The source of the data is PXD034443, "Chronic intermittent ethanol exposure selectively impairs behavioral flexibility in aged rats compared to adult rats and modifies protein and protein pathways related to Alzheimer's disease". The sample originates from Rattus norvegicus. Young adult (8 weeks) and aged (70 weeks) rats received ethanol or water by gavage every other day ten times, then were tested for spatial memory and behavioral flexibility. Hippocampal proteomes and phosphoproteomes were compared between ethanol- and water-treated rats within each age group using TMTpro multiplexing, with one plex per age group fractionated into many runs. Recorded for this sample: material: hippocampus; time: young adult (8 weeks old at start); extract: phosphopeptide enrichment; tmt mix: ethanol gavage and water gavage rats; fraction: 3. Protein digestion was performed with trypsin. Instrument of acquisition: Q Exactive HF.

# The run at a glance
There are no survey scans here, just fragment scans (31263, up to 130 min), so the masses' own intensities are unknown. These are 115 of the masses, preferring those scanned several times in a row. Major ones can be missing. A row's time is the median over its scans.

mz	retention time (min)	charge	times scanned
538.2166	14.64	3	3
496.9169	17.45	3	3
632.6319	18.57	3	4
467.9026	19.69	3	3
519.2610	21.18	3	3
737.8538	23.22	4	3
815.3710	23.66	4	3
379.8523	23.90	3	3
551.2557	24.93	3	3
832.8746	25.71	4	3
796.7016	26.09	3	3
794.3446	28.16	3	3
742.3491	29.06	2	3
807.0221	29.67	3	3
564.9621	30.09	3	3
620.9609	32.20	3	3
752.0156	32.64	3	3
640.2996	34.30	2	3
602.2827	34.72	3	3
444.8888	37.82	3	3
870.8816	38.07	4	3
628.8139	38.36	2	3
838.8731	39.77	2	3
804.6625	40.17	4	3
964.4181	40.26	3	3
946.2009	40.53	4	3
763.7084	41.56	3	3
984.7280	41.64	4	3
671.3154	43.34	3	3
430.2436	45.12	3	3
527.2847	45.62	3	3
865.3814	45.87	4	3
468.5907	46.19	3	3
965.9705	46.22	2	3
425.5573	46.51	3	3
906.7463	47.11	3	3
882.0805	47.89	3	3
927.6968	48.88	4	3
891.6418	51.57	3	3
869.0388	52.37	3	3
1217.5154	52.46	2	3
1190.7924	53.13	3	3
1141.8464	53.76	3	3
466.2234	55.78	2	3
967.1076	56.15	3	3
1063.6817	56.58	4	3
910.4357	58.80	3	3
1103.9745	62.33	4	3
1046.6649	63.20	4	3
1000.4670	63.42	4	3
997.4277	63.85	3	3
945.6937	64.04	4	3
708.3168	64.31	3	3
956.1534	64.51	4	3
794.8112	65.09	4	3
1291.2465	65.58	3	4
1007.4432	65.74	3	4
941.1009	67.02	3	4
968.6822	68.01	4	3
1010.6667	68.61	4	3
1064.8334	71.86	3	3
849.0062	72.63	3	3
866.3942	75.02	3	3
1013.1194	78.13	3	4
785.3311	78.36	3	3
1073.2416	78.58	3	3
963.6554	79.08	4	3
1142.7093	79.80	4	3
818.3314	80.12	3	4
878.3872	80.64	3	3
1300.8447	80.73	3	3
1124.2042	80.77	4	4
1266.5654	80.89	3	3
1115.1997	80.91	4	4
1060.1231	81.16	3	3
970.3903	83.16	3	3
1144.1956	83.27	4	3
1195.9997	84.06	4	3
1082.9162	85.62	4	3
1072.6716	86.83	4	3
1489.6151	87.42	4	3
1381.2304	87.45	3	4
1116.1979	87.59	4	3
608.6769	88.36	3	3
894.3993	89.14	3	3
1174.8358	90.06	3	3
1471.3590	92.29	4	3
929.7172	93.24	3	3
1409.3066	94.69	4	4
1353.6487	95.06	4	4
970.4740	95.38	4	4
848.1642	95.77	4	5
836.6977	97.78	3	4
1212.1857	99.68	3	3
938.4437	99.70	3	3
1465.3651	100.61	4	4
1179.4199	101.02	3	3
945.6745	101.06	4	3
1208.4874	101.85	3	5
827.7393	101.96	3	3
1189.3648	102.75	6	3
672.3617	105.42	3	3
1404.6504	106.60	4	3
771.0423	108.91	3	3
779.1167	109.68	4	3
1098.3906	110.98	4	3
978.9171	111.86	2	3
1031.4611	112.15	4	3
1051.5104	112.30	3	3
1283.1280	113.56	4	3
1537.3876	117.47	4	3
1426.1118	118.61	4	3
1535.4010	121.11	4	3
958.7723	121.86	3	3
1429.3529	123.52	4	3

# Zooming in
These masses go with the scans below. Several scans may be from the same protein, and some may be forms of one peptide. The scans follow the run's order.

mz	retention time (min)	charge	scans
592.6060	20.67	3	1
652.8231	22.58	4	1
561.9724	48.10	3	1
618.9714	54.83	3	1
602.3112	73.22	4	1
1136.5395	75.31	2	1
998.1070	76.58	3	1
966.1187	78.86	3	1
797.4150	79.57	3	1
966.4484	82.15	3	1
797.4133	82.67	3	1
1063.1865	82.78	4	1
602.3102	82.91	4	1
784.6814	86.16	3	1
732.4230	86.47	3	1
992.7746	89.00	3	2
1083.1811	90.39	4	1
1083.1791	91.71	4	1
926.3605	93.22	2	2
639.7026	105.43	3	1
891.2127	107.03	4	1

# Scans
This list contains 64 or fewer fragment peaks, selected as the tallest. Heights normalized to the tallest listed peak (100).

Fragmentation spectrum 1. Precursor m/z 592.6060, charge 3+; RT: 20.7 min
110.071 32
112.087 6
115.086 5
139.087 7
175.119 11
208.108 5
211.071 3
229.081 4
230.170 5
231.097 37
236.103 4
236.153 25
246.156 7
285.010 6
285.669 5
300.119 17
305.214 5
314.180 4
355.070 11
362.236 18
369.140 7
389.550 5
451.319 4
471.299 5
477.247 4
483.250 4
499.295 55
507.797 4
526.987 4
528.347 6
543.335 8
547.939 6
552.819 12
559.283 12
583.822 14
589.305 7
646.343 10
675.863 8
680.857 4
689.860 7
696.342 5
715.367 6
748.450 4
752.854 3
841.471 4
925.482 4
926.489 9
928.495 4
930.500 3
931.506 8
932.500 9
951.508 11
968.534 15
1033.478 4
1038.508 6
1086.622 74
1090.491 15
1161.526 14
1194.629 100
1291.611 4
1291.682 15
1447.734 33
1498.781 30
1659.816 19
Peptide: (tmtpro)-GHAGGQRPEPSS(ph)PD
Probability correct: 0.95
Other possibilities: none in contention
From: GTP-binding protein REM 2 (Rem2, Q9WTY2)
Assignments:
- b9, 1194.629
- b2, 499.295
- y2, 231.097
- b12-H3PO4, 1447.734
- imm. H, 110.071
- b1, 362.236
- y3-H3PO4, 300.119
- b10, 1291.682
- b7, 968.534
- b7-NH3, 951.508
- b10^2, 646.343
- b11^2, 689.860
- b9-NH3^2, 589.305
- imm. R-NH3, 112.087
- a2, 471.299
- b3^2, 285.669
- cleaved tag, 305.214
- b4^2, 314.180
- b11-H2O^2, 680.857

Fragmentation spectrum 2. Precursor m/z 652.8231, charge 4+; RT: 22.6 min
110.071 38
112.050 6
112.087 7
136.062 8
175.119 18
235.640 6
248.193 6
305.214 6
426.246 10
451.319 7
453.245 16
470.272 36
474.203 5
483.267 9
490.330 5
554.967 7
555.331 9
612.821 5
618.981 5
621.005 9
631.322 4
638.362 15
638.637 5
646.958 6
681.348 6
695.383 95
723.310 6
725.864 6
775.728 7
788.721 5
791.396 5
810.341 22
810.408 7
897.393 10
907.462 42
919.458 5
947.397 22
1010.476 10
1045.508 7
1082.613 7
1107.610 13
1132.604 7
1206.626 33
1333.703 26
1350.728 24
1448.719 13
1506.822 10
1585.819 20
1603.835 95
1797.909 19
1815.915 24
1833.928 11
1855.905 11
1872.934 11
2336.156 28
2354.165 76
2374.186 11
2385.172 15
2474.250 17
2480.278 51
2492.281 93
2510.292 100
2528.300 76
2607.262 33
Peptide: (tmtpro)-RGHAGGQRPEPSS(ph)PDGPAPPTR
Probability correct: 0.70
Other possibilities: (tmtpro)-RGHAGGQRPEPS(ph)SPDGPAPPTR (0.20)
Same sequence; the site is what is uncertain.
From: GTP-binding protein REM 2 (Rem2, Q9WTY2)
Assignments for the leading candidate:
- b13-H3PO4, 1603.835
- y7, 695.383
- y9, 907.462
- imm. H, 110.071
- y4, 470.272
- b10-NH3, 1333.703
- b15-H3PO4, 1815.915
- b10, 1350.728
- y1, 175.119
- y4-NH3, 453.245
- y6, 638.362
- b8-NH3, 1107.610
- b16-H3PO4, 1872.934
- y19-H3PO4, 1855.905
- b11^3, 483.267
- y8, 810.408
- imm. R-NH3, 112.087
- cleaved tag, 305.214
- y4^2, 235.640
- b15^3, 638.637

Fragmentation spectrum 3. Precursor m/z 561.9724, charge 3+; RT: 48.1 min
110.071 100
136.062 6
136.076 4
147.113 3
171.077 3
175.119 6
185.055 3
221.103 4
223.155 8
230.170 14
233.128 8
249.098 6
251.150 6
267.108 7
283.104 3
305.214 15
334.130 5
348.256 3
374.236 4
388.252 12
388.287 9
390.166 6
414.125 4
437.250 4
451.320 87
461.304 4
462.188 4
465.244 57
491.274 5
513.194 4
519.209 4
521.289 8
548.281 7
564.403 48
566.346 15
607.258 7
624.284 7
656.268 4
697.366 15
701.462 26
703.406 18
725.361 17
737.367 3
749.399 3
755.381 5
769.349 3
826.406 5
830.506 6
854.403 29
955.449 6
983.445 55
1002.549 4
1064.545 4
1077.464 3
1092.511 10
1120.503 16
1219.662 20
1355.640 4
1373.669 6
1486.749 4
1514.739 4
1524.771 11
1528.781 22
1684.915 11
Peptide: (tmtpro)-C(cam)PYEEHIK(tmtpro)
Probability correct: 0.99
Other possibilities: none in contention
From: Albumin (Alb, P02770)
Assignments:
- imm. H, 110.071
- y1, 451.320
- b1, 465.244
- b5, 983.445
- y2, 564.403
- b4, 854.403
- y3, 701.462
- y7, 1219.662
- b3, 725.361
- b6, 1120.503
- cleaved tag, 305.214
- a3, 697.366
- a6, 1092.511
- internal HI-CO, 223.155
- internal EH, 267.108
- a5, 955.449
- internal PYE, 390.166
- y4, 830.506
- internal EH-H2O, 249.098
- internal HI, 251.150
- a4, 826.406
- a1, 437.250
- internal PYEE, 519.209
- internal PYEEH, 656.268
- imm. Y, 136.076
- internal PYEEHI, 769.349

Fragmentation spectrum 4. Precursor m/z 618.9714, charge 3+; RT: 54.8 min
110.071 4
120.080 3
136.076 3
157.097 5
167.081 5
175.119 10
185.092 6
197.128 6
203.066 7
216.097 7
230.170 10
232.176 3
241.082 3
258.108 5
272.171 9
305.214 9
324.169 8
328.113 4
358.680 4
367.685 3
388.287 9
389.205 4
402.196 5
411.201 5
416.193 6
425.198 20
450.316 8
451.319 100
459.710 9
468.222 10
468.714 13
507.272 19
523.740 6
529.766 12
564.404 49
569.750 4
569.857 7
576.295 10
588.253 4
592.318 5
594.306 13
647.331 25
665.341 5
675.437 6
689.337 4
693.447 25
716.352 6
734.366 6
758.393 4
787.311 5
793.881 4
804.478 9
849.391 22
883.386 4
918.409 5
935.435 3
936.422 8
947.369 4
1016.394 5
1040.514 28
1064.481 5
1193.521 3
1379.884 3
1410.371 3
Peptide: (tmtpro)-SDSAS(ph)DSQEIK(tmtpro)
Probability correct: 0.98
Other possibilities: none in contention
From: Glycylpeptide N-tetradecanoyltransferase (Nmt2, A0A8I5ZLL5)
Assignments:
- y1, 451.319
- y2, 564.404
- b4-H2O, 647.331
- y3, 693.447
- b6-H3PO4, 849.391
- b2, 507.272
- b3, 594.306
- b3-H2O, 576.295
- cleaved tag, 305.214
- y4-NH3, 804.478
- b7-H3PO4, 936.422
- internal SQ, 216.097
- internal DS, 203.066
- b5-H3PO4, 734.366
- y3-H2O, 675.437
- internal QE, 258.108
- b8-H3PO4, 1064.481
- b4, 665.341
- b7-H2O, 1016.394
- b6, 947.369
- b9-H3PO4, 1193.521

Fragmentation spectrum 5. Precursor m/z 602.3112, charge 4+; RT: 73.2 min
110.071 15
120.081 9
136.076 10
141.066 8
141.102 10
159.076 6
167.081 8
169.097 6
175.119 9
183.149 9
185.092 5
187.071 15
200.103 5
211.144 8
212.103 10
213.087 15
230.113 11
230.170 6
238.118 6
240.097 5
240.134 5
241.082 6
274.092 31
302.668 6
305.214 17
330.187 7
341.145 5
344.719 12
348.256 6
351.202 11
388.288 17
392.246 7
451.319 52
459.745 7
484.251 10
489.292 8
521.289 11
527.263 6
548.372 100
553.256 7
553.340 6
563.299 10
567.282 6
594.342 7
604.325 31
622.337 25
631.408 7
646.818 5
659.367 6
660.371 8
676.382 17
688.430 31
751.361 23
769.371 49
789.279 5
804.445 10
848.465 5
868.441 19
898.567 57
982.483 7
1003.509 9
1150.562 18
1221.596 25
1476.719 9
Peptide: (tmtpro)-SETM(ox)VNAQQTPLGT(ph)PK(tmtpro)
Probability correct: 0.99
Other possibilities: none in contention
From: Paralemmin-1 (Palm, Q920Q0)
Assignments:
- y2, 548.372
- y6-H3PO4, 898.567
- y1, 451.319
- b4, 769.371
- y4-H3PO4, 688.430
- b3-H2O, 604.325
- b3, 622.337
- b4-H2O, 751.361
- b5, 868.441
- cleaved tag, 305.214
- y4-H3PO4^2, 344.719
- internal QT, 230.113
- b2, 521.289
- b5-CH4SO, 804.445
- internal QT-H2O, 212.103
- internal PL-CO, 183.149
- internal PL, 211.144
- b6, 982.483
- y3-H3PO4, 631.408
- b1, 392.246
- a3, 594.342
- internal AQ, 200.103

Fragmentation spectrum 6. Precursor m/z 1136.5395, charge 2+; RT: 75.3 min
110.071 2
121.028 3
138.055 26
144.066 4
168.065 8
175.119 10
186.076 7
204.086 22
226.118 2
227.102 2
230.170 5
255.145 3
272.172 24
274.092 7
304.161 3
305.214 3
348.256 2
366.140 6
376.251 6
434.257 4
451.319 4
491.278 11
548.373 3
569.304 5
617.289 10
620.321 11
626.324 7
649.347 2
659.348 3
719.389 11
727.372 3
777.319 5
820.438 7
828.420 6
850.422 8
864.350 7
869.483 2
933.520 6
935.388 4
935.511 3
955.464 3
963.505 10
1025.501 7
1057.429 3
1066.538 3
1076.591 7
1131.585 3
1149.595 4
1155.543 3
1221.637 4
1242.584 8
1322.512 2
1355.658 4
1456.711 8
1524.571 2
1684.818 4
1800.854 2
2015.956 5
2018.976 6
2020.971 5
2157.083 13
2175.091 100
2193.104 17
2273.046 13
Peptide: (tmtpro)-ADEVTLSEAGS(ph)TTGPAEPR
Probability correct: 0.95
Other possibilities: none in contention
From: Paralemmin-1 (Palm, Q920Q0)
Assignments:
- y2, 272.172
- b2, 491.278
- b4, 719.389
- b3, 620.321
- y1, 175.119
- y11-H3PO4, 1025.501
- y6, 626.324
- b5, 820.438
- b1, 376.251
- y8, 828.420
- b6, 933.520
- y5, 569.304
- b8, 1149.595
- cleaved tag, 305.214
- y7, 727.372
- b8-H2O, 1131.585
- y2-NH3, 255.145
- internal GPA, 226.118
- a1, 348.256

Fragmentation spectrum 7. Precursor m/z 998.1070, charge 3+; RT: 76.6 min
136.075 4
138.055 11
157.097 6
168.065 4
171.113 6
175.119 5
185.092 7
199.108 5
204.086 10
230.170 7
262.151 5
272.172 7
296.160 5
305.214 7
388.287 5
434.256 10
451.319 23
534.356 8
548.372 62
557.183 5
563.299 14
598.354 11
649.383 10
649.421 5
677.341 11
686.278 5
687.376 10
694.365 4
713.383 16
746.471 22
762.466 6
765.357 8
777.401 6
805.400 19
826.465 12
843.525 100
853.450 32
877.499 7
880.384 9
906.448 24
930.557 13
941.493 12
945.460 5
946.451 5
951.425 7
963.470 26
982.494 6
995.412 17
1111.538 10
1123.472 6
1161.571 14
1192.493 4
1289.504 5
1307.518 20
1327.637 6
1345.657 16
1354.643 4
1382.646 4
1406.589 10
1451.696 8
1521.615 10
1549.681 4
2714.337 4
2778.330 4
Peptide: (tmtpro)-EENQTGPTTT(ph)PS(ph)DTQDLDM(ox)K(tmtpro)
Probability correct: 0.55
Other possibilities: (tmtpro)-EENQTGPTTT(ph)PSDT(ph)QDLDM(ox)K(tmtpro) (0.20); (tmtpro)-EENQTGPTT(ph)TPS(ph)DTQDLDM(ox)K(tmtpro) (0.15); (tmtpro)-EENQTGPTT(ph)TPSDT(ph)QDLDM(ox)K(tmtpro) (0.05)
Same sequence; the site is what is uncertain.
From: Paralemmin-1 (Palm, Q920Q0)
Assignments for the leading candidate:
- b6, 963.470
- b5, 906.448
- y1, 451.319
- b4, 805.400
- y3, 713.383
- b10-H3PO4, 1345.657
- b8, 1161.571
- b2, 563.299
- y5, 941.493
- y4, 826.465
- b3, 677.341
- y2, 598.354
- b1, 434.256
- y3-CH4SO, 649.383
- y10-H3PO4, 1451.696
- y2-CH4SO, 534.356
- cleaved tag, 305.214
- y5-CH4SO, 877.499
- y4-CH4SO, 762.466
- a4, 777.401
- b6-NH3, 946.451
- b6-H2O, 945.460
- y10, 1549.681
- y9-H3PO4, 1354.643

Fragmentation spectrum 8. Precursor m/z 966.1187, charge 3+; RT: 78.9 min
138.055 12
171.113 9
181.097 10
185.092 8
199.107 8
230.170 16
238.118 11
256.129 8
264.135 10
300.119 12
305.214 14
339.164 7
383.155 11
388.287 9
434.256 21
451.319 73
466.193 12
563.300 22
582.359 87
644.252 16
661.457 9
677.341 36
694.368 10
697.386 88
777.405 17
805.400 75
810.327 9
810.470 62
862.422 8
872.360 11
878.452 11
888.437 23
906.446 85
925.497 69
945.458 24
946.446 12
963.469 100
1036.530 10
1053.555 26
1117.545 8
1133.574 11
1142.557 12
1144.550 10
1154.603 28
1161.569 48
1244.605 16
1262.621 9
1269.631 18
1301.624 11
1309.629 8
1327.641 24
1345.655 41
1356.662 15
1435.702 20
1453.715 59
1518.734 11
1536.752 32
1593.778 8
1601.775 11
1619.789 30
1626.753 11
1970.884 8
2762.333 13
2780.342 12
Peptide: (tmtpro)-EENQTGPTTT(ph)PSDTQDLDMK(tmtpro)
Probability correct: 0.98
Other possibilities: none in contention
From: Paralemmin-1 (Palm, Q920Q0)
Assignments:
- b6, 963.469
- y3, 697.386
- y2, 582.359
- b5, 906.446
- b4, 805.400
- y1, 451.319
- y5, 925.497
- y4, 810.470
- y10, 1453.715
- b8, 1161.569
- b10-H3PO4, 1345.655
- b3, 677.341
- y11-H3PO4, 1536.752
- y7, 1154.603
- y6, 1053.555
- b6-H2O, 945.458
- b5-H2O, 888.437
- b2, 563.300
- b1, 434.256
- y10-H2O, 1435.702
- y8, 1269.631
- a4, 777.405
- b9-H2O, 1244.605
- internal PSDTQD, 644.252
- y9, 1356.662
- cleaved tag, 305.214
- internal PSD, 300.119
- b6-NH3, 946.446
- a8, 1133.574
- a5, 878.452
- internal TGP-H2O, 238.118
- y6-NH3, 1036.530
- internal PT-H2O, 181.097
- b8-NH3, 1144.550
- b9, 1262.621
- internal PT-CO, 171.113
- internal PS, 185.092
- internal TGP, 256.129
- internal PT, 199.107

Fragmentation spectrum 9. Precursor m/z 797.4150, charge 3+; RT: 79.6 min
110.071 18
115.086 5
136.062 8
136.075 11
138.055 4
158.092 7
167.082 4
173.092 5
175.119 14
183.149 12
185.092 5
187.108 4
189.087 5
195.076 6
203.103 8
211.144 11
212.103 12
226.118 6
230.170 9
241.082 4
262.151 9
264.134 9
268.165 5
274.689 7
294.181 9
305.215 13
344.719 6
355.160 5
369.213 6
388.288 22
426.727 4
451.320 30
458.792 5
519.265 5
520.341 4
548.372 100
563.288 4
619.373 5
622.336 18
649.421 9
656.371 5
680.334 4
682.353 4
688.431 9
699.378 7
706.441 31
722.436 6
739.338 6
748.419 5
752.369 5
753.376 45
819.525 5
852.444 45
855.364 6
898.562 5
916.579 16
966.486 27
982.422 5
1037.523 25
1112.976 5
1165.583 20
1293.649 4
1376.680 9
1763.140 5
Relative to scan 5, this peptide measures about 15.99 Da lighter. Recurring here: that scan's b3, y1 and y2. Moved by the same mass: that scan's b4 to 753.376, b5 to 852.444, b6 to 966.486.
Peptide: (tmtpro)-SETMVNAQQT(ph)PLGTPK(tmtpro)
Probability correct: 0.99
Other possibilities: none in contention
From: Paralemmin-1 (Palm, Q920Q0)
Assignments:
- y2, 548.372
- b4, 753.376
- b5, 852.444
- y4, 706.441
- y1, 451.320
- b6, 966.486
- b7, 1037.523
- b8, 1165.583
- b3, 622.336
- y6, 916.579
- cleaved tag, 305.215
- internal PL-CO, 183.149
- internal PL, 211.144
- y4-H2O, 688.431
- b10-H3PO4, 1376.680
- y3, 649.421
- y2^2, 274.689
- y4-H2O^2, 344.719
- internal PLGT, 369.213
- y5, 819.525
- y6-H2O, 898.562
- y6^2, 458.792
- internal PLG, 268.165
- b9, 1293.649

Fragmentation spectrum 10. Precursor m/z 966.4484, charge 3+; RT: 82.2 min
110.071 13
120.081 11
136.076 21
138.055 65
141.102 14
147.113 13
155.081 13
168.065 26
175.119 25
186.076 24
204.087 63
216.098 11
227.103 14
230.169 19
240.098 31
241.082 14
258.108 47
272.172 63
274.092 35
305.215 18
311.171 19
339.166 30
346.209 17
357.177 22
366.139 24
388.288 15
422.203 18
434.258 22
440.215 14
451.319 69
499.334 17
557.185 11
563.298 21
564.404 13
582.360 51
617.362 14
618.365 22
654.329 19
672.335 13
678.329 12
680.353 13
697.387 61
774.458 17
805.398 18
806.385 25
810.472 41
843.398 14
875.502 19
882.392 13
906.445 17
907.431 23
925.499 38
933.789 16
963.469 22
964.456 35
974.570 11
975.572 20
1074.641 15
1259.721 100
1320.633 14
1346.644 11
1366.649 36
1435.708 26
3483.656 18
Against scan 8, the neutral mass is about 0.99 Da heavier. Recurring here: scan 8's b1, b2, y1, y2, y3, y4 and y5. Moved by the same mass: scan 8's b3 to 678.329, b4 to 806.385, b5 to 907.431, b6 to 964.456.
Peptide: (tmtpro)-EEN(deam)QTGPTT(ph)TPSDTQDLDMK(tmtpro)
Probability correct: 0.90
Other possibilities: none in contention
From: Paralemmin-1 (Palm, Q920Q0)
Assignments:
- y1, 451.319
- y3, 697.387
- y2, 582.360
- y4, 810.472
- y5, 925.499
- b6, 964.456
- y10-H2O, 1435.708
- b4, 806.385
- b5, 907.431
- b1, 434.258
- internal QDL, 357.177
- b2, 563.298
- cleaved tag, 305.215
- p-H3PO4^3, 933.789
- b3, 678.329
- b10-H3PO4, 1346.644

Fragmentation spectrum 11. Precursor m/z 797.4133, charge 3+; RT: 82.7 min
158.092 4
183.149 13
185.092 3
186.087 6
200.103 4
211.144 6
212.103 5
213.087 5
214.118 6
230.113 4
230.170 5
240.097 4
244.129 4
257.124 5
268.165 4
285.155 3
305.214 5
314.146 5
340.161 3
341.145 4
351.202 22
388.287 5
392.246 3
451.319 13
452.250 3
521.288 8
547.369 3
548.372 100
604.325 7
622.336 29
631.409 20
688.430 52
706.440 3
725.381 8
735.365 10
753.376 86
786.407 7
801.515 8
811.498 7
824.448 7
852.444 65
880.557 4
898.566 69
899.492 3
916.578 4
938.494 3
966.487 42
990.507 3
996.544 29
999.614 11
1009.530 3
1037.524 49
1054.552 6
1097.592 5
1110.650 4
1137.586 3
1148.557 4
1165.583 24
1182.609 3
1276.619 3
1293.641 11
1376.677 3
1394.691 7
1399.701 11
The same precursor as scan 9, but 3 min later. A modification may sit on another residue here, which would move the fragments between the two sites. The peaks in common include that scan's b4, b5, b6, b7, b8, b9, y1 and y2.
Peptide: (tmtpro)-SETMVNAQQTPLGT(ph)PK(tmtpro)
Probability correct: 0.99
Other possibilities: none in contention
From: Paralemmin-1 (Palm, Q920Q0)
Assignments:
- y2, 548.372
- b4, 753.376
- y6-H3PO4, 898.566
- b5, 852.444
- y4-H3PO4, 688.430
- b7, 1037.524
- b6, 966.487
- y6, 996.544
- b3, 622.336
- b8, 1165.583
- y3-H3PO4, 631.409
- internal PL-CO, 183.149
- y1, 451.319
- y7-H3PO4, 999.614
- b9, 1293.641
- b4-H2O, 735.365
- y5-H3PO4, 801.515
- a4, 725.381
- b2, 521.288
- y4, 786.407
- b10, 1394.691
- b3-H2O, 604.325
- a5, 824.448
- internal PL, 211.144
- internal NA, 186.087
- internal VN, 214.118
- internal QT-H2O, 212.103
- cleaved tag, 305.214
- internal QQ, 257.124
- y7, 1097.592
- internal NAQ, 314.146
- internal AQ, 200.103
- internal QT, 230.113
- internal NA-CO, 158.092
- b8-NH3, 1148.557
- internal PLG, 268.165
- b9-NH3, 1276.619
- b1, 392.246
- b10-H2O, 1376.677
- a7, 1009.530
- a6, 938.494
- a8, 1137.586
- internal VNA, 285.155
- y5, 899.492

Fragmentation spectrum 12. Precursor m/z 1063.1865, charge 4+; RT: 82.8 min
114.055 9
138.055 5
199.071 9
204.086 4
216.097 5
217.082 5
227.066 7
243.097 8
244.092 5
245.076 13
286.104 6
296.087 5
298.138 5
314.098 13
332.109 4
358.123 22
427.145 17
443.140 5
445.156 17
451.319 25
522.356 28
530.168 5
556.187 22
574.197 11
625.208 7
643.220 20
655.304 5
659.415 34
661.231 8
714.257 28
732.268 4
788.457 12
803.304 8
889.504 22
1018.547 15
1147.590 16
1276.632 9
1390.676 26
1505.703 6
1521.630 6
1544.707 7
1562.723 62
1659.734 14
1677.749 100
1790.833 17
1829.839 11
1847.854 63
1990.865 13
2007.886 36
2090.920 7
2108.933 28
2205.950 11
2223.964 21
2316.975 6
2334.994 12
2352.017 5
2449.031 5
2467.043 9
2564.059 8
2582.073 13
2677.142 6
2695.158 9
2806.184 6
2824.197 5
Peptide: (ac)-AEDSESAASQQS(ph)LELDDQDTC(cam)GIDGDNEEETEHAK(tmtpro)
Probability correct: 0.35
Other possibilities: (ac)-AEDSESAAS(ph)QQSLELDDQDTC(cam)GIDGDNEEETEHAK(tmtpro) (0.35); (ac)-AEDSESAASQQSLELDDQDT(ph)C(cam)GIDGDNEEETEHAK(tmtpro) (0.30)
Same sequence; the site is what is uncertain.
From: Glycylpeptide N-tetradecanoyltransferase (Nmt2, A0A8I5ZLL5)
Assignments for the leading candidate:
- y12, 1677.749
- y14, 1847.854
- y11, 1562.723
- y15, 2007.886
- y3, 659.415
- y16, 2108.933
- y2, 522.356
- b7-H2O, 714.257
- y9, 1390.676
- y1, 451.319
- b3, 358.123
- y5, 889.504
- b5-H2O, 556.187
- y17, 2223.964
- b6-H2O, 643.220
- y13, 1790.833
- b4-H2O, 427.145
- b4, 445.156
- y7, 1147.590
- y6, 1018.547
- y12-H2O, 1659.734
- y20, 2582.073
- y15-NH3, 1990.865
- internal ED, 245.076
- internal EDS-H2O, 314.098
- y4, 788.457
- y18-NH3, 2334.994
- y14-H2O, 1829.839
- y17-H2O, 2205.950
- b5, 574.197
- y21, 2695.158
- y19, 2467.043
- b1, 114.055
- y8, 1276.632
- internal SE-H2O, 199.071
- b8, 803.304
- y20-H2O, 2564.059
- b6, 661.231
- b2, 243.097
- y16-H2O, 2090.920
- internal ED-H2O, 227.066
- y11-H2O, 1544.707
- y21-H2O, 2677.142
- y10, 1505.703
- y22-H2O, 2806.184
- y19-H2O, 2449.031
- internal SE, 217.082
- internal DQ, 244.092
- y22, 2824.197
- internal SQ, 216.097
- y18, 2352.017
- b7, 732.268
- internal EDS, 332.109

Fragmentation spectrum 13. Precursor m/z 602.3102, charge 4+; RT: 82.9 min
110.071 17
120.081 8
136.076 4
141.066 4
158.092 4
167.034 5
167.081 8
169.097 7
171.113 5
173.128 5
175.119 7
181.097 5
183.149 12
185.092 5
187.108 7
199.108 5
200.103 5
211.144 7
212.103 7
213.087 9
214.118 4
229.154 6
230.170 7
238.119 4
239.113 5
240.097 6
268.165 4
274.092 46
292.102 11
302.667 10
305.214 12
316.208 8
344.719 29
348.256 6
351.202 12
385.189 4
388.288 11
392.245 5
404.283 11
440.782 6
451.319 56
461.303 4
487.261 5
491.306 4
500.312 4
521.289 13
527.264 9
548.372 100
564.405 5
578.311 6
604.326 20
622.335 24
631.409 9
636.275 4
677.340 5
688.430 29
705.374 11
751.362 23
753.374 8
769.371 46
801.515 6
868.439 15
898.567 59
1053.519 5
The same precursor as scan 5, but 10 min later. Shared peaks include scan 5's b1, b2, b3, b4, b5, y1 and y2.
Peptide: (tmtpro)-SETM(ox)VNAQQTPLGT(ph)PK(tmtpro)
Probability correct: 0.99
Other possibilities: none in contention
From: Paralemmin-1 (Palm, Q920Q0)
Assignments:
- y2, 548.372
- y6-H3PO4, 898.567
- y1, 451.319
- b4, 769.371
- y4-H3PO4^2, 344.719
- y4-H3PO4, 688.430
- b3, 622.335
- b4-H2O, 751.362
- b3-H2O, 604.326
- b5, 868.439
- b2, 521.289
- cleaved tag, 305.214
- internal PL-CO, 183.149
- b4-CH4SO, 705.374
- y3-H3PO4, 631.409
- y3-H3PO4^2, 316.208
- internal PL, 211.144
- y5-H3PO4, 801.515
- b7, 1053.519
- internal AQ, 200.103
- internal TP, 199.108
- internal LG, 171.113
- b1, 392.245
- internal TP-H2O, 181.097
- y7-H3PO4^2, 500.312
- internal VN, 214.118
- internal PLG, 268.165

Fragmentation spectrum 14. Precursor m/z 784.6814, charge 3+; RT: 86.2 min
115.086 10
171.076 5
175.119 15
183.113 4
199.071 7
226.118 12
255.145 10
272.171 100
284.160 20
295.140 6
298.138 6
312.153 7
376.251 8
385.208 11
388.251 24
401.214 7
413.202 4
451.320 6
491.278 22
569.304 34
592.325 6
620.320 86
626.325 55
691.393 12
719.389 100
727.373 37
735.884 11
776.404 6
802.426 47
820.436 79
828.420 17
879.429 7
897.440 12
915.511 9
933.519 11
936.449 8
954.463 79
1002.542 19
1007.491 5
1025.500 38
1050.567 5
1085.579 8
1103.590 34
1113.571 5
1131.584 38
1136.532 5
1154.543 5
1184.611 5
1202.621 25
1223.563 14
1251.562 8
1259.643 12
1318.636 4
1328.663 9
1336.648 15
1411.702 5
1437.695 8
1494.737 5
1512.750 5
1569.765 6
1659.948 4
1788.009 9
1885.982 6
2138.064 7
Relative to scan 6, this peptide measures about 79.96 Da heavier. The peaks in common include that scan's b5, b6, y1, y2, y5, y6, y7 and y8.
Peptide: (tmtpro)-ADEVTLS(ph)EAGS(ph)TTGPAEPR
Probability correct: 0.98
Other possibilities: none in contention
From: Paralemmin-1 (Palm, Q920Q0)
Assignments:
- y2, 272.171
- b4, 719.389
- b3, 620.320
- y10-H3PO4, 954.463
- b5, 820.436
- y6, 626.325
- b5-H2O, 802.426
- b8-H3PO4, 1131.584
- y11-H3PO4, 1025.500
- y7, 727.373
- y5, 569.304
- b9-H3PO4, 1202.621
- b2, 491.278
- b7-H3PO4, 1002.542
- y8, 828.420
- y1, 175.119
- internal GPA, 226.118
- b10-H3PO4, 1259.643
- y9-H3PO4, 897.440
- a4, 691.393
- b6, 933.519
- y2-NH3, 255.145
- b6-H2O, 915.511
- b1, 376.251
- y3, 401.214
- internal PAE, 298.138
- a3, 592.325
- y12-H3PO4, 1154.543

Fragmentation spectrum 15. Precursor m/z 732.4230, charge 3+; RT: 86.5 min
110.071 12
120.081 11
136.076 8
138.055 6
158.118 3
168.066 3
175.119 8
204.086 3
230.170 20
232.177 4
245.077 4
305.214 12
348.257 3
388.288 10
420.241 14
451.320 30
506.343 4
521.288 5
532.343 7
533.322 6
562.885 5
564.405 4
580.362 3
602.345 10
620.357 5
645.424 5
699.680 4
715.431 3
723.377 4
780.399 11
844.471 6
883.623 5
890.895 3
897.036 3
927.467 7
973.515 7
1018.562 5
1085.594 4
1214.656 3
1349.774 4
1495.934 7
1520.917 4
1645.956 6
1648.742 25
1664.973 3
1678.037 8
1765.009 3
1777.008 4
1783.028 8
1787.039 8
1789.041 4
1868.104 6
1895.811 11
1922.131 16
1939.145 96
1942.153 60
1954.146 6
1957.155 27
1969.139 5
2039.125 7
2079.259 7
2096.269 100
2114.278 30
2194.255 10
Peptide: (tmtpro)-DLS(ph)LEEIQK(tmtpro)K(tmtpro)
Probability correct: 0.90
Other possibilities: none in contention
From: Stathmin (Stmn1, P13668) (or a close relative)
Assignments:
- y1, 451.320
- b1, 420.241
- cleaved tag, 305.214
- b3-H3PO4, 602.345
- y9-H3PO4, 1678.037
- b6-H3PO4, 973.515
- y7, 1495.934
- b5-H3PO4, 844.471
- b2, 533.322
- y2, 883.623
- y4^2, 562.885
- y3^2, 506.343
- b4-H3PO4, 715.431
- b8-H3PO4, 1214.656

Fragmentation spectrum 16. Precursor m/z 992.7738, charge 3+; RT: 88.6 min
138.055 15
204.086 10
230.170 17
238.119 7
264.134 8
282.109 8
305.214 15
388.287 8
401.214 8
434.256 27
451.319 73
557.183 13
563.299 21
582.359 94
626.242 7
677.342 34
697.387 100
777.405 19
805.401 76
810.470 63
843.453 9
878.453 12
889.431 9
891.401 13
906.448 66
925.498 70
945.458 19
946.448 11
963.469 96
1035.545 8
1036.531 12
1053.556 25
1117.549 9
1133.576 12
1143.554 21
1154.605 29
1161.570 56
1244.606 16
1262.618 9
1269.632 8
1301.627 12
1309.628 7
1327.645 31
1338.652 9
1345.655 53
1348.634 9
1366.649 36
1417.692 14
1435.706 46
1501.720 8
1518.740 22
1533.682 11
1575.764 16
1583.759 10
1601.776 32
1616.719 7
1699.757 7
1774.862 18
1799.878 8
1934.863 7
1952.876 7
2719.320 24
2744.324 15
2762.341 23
Against scan 8, this peptide measures about 79.97 Da heavier. Recurring here: scan 8's y1, y2, y3, y4, y5, y6, y7 and y8. Shifted by that mass: scan 8's y10 to 1533.682.
Peptide: (tmtpro)-EENQTGPTTT(ph)PS(ph)DTQDLDMK(tmtpro)
Probability correct: 0.99
Other possibilities: none in contention
From: Paralemmin-1 (Palm, Q920Q0)
Assignments:
- y3, 697.387
- b6, 963.469
- y2, 582.359
- b4, 805.401
- y1, 451.319
- y5, 925.498
- b5, 906.448
- y4, 810.470
- b8, 1161.570
- b10-H3PO4, 1345.655
- y10-H3PO4, 1435.706
- b3, 677.342
- y7, 1154.605
- b1, 434.256
- y6, 1053.556
- b2, 563.299
- b8-H2O, 1143.554
- b6-H2O, 945.458
- a4, 777.405
- b9-H2O, 1244.606
- cleaved tag, 305.214
- a5, 878.453
- y6-NH3, 1036.531
- a8, 1133.576
- y10, 1533.682
- b6-NH3, 946.448
- y9-H3PO4, 1338.652
- b9, 1262.618
- y8, 1269.632
- y6-H2O, 1035.545
- y11-H3PO4, 1616.719

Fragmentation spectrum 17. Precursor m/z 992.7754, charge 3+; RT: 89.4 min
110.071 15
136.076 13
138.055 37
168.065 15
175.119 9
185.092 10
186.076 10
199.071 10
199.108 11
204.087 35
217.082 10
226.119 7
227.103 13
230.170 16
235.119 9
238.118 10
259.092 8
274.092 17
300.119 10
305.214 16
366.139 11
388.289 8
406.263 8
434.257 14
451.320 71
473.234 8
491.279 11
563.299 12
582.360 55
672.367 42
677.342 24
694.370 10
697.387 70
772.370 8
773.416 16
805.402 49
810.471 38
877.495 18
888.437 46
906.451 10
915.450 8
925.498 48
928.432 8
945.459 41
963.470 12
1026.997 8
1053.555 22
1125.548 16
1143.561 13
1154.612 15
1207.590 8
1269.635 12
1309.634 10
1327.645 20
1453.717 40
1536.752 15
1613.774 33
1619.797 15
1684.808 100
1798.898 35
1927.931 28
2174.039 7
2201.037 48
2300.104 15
The same precursor as scan 16. A modification may sit on another residue here, which would move the fragments between the two sites. Shared peaks include that scan's y1, y2, y3, y4, y5, y6, y7 and y8.
Peptide: (tmtpro)-EENQTGPT(ph)TT(ph)PSDTQDLDMK(tmtpro)
Probability correct: 0.60
Other possibilities: (tmtpro)-EENQTGPTT(ph)T(ph)PSDTQDLDMK(tmtpro) (0.30); another sequence or form (0.10)
Same sequence; the site is what is uncertain.
From: Paralemmin-1 (Palm, Q920Q0)
Assignments for the leading candidate:
- y1, 451.320
- y3, 697.387
- y2, 582.360
- b4, 805.402
- y5, 925.498
- b5-H2O, 888.437
- b6-H2O, 945.459
- y10, 1453.717
- y4, 810.471
- b3, 677.342
- y6, 1053.555
- cleaved tag, 305.214
- y11-H3PO4, 1536.752
- y7, 1154.612
- b1, 434.257
- b8-H3PO4, 1143.561
- b6, 963.470
- b2, 563.299
- y8, 1269.635
- internal PSD, 300.119
- internal PS, 185.092
- internal DT, 217.082
- internal DT-H2O, 199.071
- b5, 906.451
- a1, 406.263

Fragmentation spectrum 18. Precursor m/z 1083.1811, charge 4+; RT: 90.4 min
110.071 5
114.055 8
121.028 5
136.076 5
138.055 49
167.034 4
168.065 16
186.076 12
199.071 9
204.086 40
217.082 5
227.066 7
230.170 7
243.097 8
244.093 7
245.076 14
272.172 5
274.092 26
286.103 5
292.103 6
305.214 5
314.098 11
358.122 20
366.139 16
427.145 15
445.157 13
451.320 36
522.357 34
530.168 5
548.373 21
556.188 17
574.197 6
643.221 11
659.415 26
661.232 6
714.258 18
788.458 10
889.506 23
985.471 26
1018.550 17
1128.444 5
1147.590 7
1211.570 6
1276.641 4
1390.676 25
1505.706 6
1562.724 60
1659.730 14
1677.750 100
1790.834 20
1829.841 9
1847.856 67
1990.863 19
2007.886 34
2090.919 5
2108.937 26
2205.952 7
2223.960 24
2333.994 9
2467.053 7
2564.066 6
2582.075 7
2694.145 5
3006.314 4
Peptide: (ac)-AEDSESAAS(ph)QQSLELDDQDT(ph)C(cam)GIDGDNEEETEHAK(tmtpro)
Probability correct: 0.45
Other possibilities: (ac)-AEDSESAAS(ph)QQS(ph)LELDDQDTC(cam)GIDGDNEEETEHAK(tmtpro) (0.45); (ac)-AEDSESAASQQS(ph)LELDDQDT(ph)C(cam)GIDGDNEEETEHAK(tmtpro) (0.10)
Same sequence; the site is what is uncertain.
From: Glycylpeptide N-tetradecanoyltransferase (Nmt2, A0A8I5ZLL5)
Assignments for the leading candidate:
- y12, 1677.750
- y14, 1847.856
- y11, 1562.724
- y1, 451.320
- y2, 522.357
- y15, 2007.886
- y3, 659.415
- y9, 1390.676
- y5, 889.506
- b3, 358.122
- y13, 1790.834
- y15-NH3, 1990.863
- b7-H2O, 714.258
- y6, 1018.550
- b5-H2O, 556.188
- b4-H2O, 427.145
- y12-H2O, 1659.730
- internal ED, 245.076
- b4, 445.157
- b6-H2O, 643.221
- y4, 788.458
- y14-H2O, 1829.841
- y18-H3PO4, 2333.994
- internal SE-H2O, 199.071
- b1, 114.055
- b2, 243.097
- y7, 1147.590
- internal ED-H2O, 227.066
- internal DQ, 244.093
- y17-H3PO4, 2205.952
- y10, 1505.706
- y20-H3PO4, 2564.066
- b5, 574.197
- b6, 661.232
- imm. H, 110.071
- internal SE, 217.082
- cleaved tag, 305.214
- y16-H3PO4, 2090.919
- b11-H3PO4, 1128.444
- y24-H3PO4, 3006.314
- y8, 1276.641

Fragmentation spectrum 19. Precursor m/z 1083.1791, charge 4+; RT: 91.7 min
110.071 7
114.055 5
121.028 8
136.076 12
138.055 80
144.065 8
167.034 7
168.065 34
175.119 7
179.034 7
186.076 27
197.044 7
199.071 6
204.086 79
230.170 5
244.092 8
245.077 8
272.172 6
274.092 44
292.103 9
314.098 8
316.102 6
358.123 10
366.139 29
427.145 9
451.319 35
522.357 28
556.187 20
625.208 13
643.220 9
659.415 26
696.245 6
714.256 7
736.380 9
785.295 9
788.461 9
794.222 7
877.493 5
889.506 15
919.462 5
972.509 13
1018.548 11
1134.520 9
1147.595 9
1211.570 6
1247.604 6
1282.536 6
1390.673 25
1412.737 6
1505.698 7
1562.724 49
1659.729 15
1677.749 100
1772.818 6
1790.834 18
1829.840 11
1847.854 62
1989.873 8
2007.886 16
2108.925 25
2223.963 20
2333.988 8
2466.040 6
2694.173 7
Peptide: (ac)-AEDS(ph)ESAASQQSLELDDQDT(ph)C(cam)GIDGDNEEETEHAK(tmtpro)
Probability correct: 0.35
Other possibilities: (ac)-AEDS(ph)ESAAS(ph)QQSLELDDQDTC(cam)GIDGDNEEETEHAK(tmtpro) (0.30); (ac)-AEDS(ph)ESAASQQS(ph)LELDDQDTC(cam)GIDGDNEEETEHAK(tmtpro) (0.25)
Same sequence; the site is what is uncertain.
From: Glycylpeptide N-tetradecanoyltransferase (Nmt2, A0A8I5ZLL5)
Assignments for the leading candidate:
- y12, 1677.749
- y14, 1847.854
- y11, 1562.724
- y1, 451.319
- y2, 522.357
- y3, 659.415
- y9, 1390.673
- b5-H3PO4, 556.187
- y13, 1790.834
- y15, 2007.886
- y5, 889.506
- y12-H2O, 1659.729
- y14-H2O, 1829.840
- y6, 1018.548
- b3, 358.123
- y4, 788.461
- y7, 1147.595
- b6-H3PO4, 643.220
- b4-H3PO4, 427.145
- b8-H3PO4, 785.295
- internal ED, 245.077
- y18-H3PO4, 2333.988
- y15-H2O, 1989.873
- internal DQ, 244.092
- b7-H3PO4, 714.256
- b7-H2O, 794.222
- y10, 1505.698
- imm. H, 110.071
- y20-H3PO4^2, 1282.536
- y13-H2O, 1772.818
- b1, 114.055

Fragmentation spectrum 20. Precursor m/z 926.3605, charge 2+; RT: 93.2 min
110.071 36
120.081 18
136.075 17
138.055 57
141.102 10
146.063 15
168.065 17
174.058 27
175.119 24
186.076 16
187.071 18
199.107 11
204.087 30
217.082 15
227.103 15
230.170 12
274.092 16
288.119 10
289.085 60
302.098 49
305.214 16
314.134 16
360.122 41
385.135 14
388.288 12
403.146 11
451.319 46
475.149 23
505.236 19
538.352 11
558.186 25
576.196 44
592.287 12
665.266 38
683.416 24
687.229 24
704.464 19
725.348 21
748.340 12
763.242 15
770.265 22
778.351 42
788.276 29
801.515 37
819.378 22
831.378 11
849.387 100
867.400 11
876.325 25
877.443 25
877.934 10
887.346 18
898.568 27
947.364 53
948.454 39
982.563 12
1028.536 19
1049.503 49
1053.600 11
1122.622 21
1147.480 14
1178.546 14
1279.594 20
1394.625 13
Peptide: (ac)-MDADTETVALC(cam)SSSS(ph)R
Probability correct: 0.30
Other possibilities: (ac)-MDADTETVALC(cam)SS(ph)SSR (0.30); (ac)-MDADTETVALC(cam)SSS(ph)SR (0.25); (ac)-MDADTETVALC(cam)S(ph)SSSR (0.15)
Same sequence; the site is what is uncertain.
From: GTP-binding protein REM 2 (Rem2, Q9WTY2)
Assignments for the leading candidate:
- y8-H3PO4, 849.387
- b2, 289.085
- y8, 947.364
- y10-H3PO4, 1049.503
- internal DAD, 302.098
- b5, 576.196
- y7-H3PO4, 778.351
- b3, 360.122
- y9-H3PO4, 948.454
- y6-H3PO4, 665.266
- b7-H2O, 788.276
- b1, 174.058
- y7, 876.325
- b5-H2O, 558.186
- y1, 175.119
- b6-H2O, 687.229
- b4, 475.149
- y12-H3PO4, 1279.594
- y5-H3PO4, 505.236
- internal DA, 187.071
- b8-H2O, 887.346
- a1, 146.063
- y6, 763.242
- internal DT, 217.082
- y11-H3PO4, 1178.546
- y10, 1147.480
- y13-H3PO4, 1394.625
- internal DADT, 403.146
- internal ADT, 288.119

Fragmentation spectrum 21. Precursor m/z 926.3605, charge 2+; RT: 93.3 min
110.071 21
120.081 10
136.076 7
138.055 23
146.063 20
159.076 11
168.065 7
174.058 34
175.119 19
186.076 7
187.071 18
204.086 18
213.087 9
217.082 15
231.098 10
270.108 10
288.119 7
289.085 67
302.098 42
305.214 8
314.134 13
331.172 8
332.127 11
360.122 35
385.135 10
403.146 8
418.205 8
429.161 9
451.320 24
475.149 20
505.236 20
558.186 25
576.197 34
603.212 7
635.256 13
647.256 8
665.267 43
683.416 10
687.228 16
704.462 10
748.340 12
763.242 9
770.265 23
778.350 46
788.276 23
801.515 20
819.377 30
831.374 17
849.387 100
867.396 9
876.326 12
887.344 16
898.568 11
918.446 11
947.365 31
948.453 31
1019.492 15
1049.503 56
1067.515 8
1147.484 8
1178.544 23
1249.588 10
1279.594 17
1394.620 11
Peptide: (ac)-MDADTETVALC(cam)SSSS(ph)R
Probability correct: 0.50
Other possibilities: (ac)-MDADTETVALC(cam)SSS(ph)SR (0.40); (ac)-MDADTETVALC(cam)SS(ph)SSR (0.05)
Same sequence; the site is what is uncertain.
From: GTP-binding protein REM 2 (Rem2, Q9WTY2)
Assignments for the leading candidate:
- y8-H3PO4, 849.387
- b2, 289.085
- y10-H3PO4, 1049.503
- y7-H3PO4, 778.350
- y6-H3PO4, 665.267
- internal DAD, 302.098
- b3, 360.122
- b1, 174.058
- b5, 576.197
- y8, 947.365
- y9-H3PO4, 948.453
- b5-H2O, 558.186
- b7-H2O, 788.276
- y11-H3PO4, 1178.544
- b4, 475.149
- a1, 146.063
- y5-H3PO4, 505.236
- y1, 175.119
- internal DA, 187.071
- y12-H3PO4, 1279.594
- b6-H2O, 687.228
- b8-H2O, 887.344
- internal DT, 217.082
- y7, 876.326
- y13-H3PO4, 1394.620
- a3, 332.127
- internal DA-CO, 159.076
- internal ADT-H2O, 270.108
- internal TE, 231.098
- internal TE-H2O, 213.087
- y6, 763.242
- y10, 1147.484
- y3-H3PO4, 331.172
- internal DADT, 403.146
- y4-H3PO4, 418.205
- y5, 603.212
- internal ADT, 288.119

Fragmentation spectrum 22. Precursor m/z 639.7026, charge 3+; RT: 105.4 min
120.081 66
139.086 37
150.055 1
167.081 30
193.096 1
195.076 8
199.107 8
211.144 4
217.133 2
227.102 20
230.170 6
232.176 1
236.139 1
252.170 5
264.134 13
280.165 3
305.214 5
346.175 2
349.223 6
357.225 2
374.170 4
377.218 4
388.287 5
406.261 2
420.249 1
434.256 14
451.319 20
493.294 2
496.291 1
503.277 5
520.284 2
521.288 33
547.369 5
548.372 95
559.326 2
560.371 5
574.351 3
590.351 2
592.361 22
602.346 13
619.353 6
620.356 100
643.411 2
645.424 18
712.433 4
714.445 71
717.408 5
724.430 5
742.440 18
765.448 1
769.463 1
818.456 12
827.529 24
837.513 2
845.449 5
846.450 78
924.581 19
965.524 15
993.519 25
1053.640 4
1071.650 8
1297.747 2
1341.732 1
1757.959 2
Peptide: (tmtpro)-ESVPEFPLS(-h2o)PPK(tmtpro)
Probability correct: 0.90
Other possibilities: none in contention
From: Stathmin (Stmn1, P13668)
Assignments:
- b3, 620.356
- y2, 548.372
- b5, 846.450
- y4, 714.445
- imm. F, 120.081
- internal S(-h2o)P-CO, 139.086
- b2, 521.288
- internal S(-h2o)P, 167.081
- b6, 993.519
- y5, 827.529
- a3, 592.361
- internal PE, 227.102
- y1, 451.319
- y6, 924.581
- y3, 645.424
- a6, 965.524
- b1, 434.256
- b3-H2O, 602.346
- internal S(-h2o)PP, 264.134
- a5, 818.456
- internal PE-CO, 199.107
- y7, 1071.650
- cleaved tag, 305.214
- b4, 717.408
- b2-H2O, 503.277
- internal PLS(-h2o)P, 377.218
- internal PL, 211.144
- y7-H2O, 1053.640
- internal PEF, 374.170
- internal PLS(-h2o), 280.165
- a2, 493.294
- a1, 406.261
- y9, 1297.747

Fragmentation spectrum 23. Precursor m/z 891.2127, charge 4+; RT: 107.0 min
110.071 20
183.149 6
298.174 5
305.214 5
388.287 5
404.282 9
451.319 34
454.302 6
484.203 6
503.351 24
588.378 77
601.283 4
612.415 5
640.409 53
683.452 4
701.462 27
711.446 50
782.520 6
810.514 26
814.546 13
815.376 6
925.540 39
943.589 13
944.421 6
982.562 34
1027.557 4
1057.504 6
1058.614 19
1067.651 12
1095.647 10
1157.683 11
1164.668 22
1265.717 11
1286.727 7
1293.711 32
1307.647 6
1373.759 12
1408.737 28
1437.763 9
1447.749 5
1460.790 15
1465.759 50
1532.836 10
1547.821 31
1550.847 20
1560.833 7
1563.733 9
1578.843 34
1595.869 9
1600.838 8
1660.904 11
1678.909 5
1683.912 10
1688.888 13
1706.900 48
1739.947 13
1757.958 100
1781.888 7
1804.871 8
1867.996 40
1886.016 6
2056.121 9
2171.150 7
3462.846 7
Peptide: (tmtpro)-VVHAVDGLS(ph)EN(deam)GIQPLSSSEVDELIHK(tmtpro)
Probability correct: 0.90
Other possibilities: none in contention
From: Paralemmin-1 (Palm, Q920Q0)
Assignments:
- y13, 1757.958
- y2, 588.378
- b3, 640.409
- b4, 711.446
- b12-H3PO4, 1465.759
- b14-H3PO4, 1706.900
- y14-H2O, 1867.996
- b6, 925.540
- b13-H3PO4, 1578.843
- b7, 982.562
- y1, 451.319
- b10-H3PO4, 1293.711
- y11, 1547.821
- b11-H3PO4, 1408.737
- y3, 701.462
- b5, 810.514
- b2, 503.351
- b9-H3PO4, 1164.668
- imm. H, 110.071
- y6, 1058.614
- y10, 1460.790
- y5, 943.589
- y13-H2O, 1739.947
- y4, 814.546
- y9, 1373.759
- a8, 1067.651
- y7, 1157.683
- y12, 1660.904
- b8, 1095.647
- b1, 404.282
- y16, 2056.121
- b12, 1563.733
- b14, 1804.871
- y17, 2171.150
- y8, 1286.727
- y14, 1886.016
- a5, 782.520
- cleaved tag, 305.214
- internal PLS, 298.174
- a3, 612.415
- internal PLSSSE, 601.283
- y3-H2O, 683.452

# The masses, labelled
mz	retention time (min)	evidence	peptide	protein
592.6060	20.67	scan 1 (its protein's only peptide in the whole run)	(tmtpro)-GHAGGQRPEPSS(ph)PD	Rem2 (rests on one peptide)
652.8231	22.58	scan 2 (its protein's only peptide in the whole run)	(tmtpro)-RGHAGGQRPEPSS(ph)PDGPAPPTR (site uncertain)	Rem2 (rests on one peptide)
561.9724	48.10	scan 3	(tmtpro)-C(cam)PYEEHIK(tmtpro)	Alb
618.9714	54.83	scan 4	(tmtpro)-SDSAS(ph)DSQEIK(tmtpro)	Nmt2
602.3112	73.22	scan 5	(tmtpro)-SETM(ox)VNAQQTPLGT(ph)PK(tmtpro)	Palm
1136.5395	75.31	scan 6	(tmtpro)-ADEVTLSEAGS(ph)TTGPAEPR	Palm
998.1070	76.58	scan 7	(tmtpro)-EENQTGPTTT(ph)PS(ph)DTQDLDM(ox)K(tmtpro) (site uncertain)	Palm
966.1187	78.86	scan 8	(tmtpro)-EENQTGPTTT(ph)PSDTQDLDMK(tmtpro)	Palm
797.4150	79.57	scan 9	(tmtpro)-SETMVNAQQT(ph)PLGTPK(tmtpro)	Palm
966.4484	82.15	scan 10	(tmtpro)-EEN(deam)QTGPTT(ph)TPSDTQDLDMK(tmtpro)	Palm
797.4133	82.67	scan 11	(tmtpro)-SETMVNAQQTPLGT(ph)PK(tmtpro)	Palm
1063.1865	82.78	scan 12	(ac)-AEDSESAASQQS(ph)LELDDQDTC(cam)GIDGDNEEETEHAK(tmtpro) (site uncertain)	Nmt2
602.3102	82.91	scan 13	(tmtpro)-SETM(ox)VNAQQTPLGT(ph)PK(tmtpro)	Palm
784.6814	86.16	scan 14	(tmtpro)-ADEVTLS(ph)EAGS(ph)TTGPAEPR	Palm
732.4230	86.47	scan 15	(tmtpro)-DLS(ph)LEEIQK(tmtpro)K(tmtpro)	Stmn1 (or a close relative)
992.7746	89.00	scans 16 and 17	(tmtpro)-EENQTGPTTT(ph)PS(ph)DTQDLDMK(tmtpro)	Palm
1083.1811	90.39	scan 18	(ac)-AEDSESAAS(ph)QQSLELDDQDT(ph)C(cam)GIDGDNEEETEHAK(tmtpro) (site uncertain)	Nmt2
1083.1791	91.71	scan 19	(ac)-AEDS(ph)ESAASQQSLELDDQDT(ph)C(cam)GIDGDNEEETEHAK(tmtpro) (site uncertain)	Nmt2
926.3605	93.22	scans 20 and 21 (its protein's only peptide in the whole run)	(ac)-MDADTETVALC(cam)SSSS(ph)R (site uncertain)	Rem2 (rests on one peptide)
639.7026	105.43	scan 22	(tmtpro)-ESVPEFPLS(-h2o)PPK(tmtpro)	Stmn1
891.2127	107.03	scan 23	(tmtpro)-VVHAVDGLS(ph)EN(deam)GIQPLSSSEVDELIHK(tmtpro)	Palm

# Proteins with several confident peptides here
- Scans 1, 2, 20 and 21: 3 peptides of GTP-binding protein REM 2 (Rem2, Q9WTY2). These scans cover residues 9-24 and 284-305 of its 341 residues.
- Scans 4, 12, 18 and 19: 2 peptides of Glycylpeptide N-tetradecanoyltransferase (Nmt2, A0A8I5ZLL5). These scans cover residues 2-36 and 66-76 of its 529 residues.
- Scans 5, 6, 7, 8, 9, 10, 11, 13, 14, 16, 17 and 23: 4 peptides of Paralemmin-1 (Palm, Q920Q0). These scans cover residues 132-147, 211-256 and 354-373 of its 383 residues.
- Scans 15 and 22: 2 peptides of Stathmin (Stmn1, P13668). These scans cover residues 30-41 and 44-53 of its 149 residues. 1 of the peptides could also come from a close relative.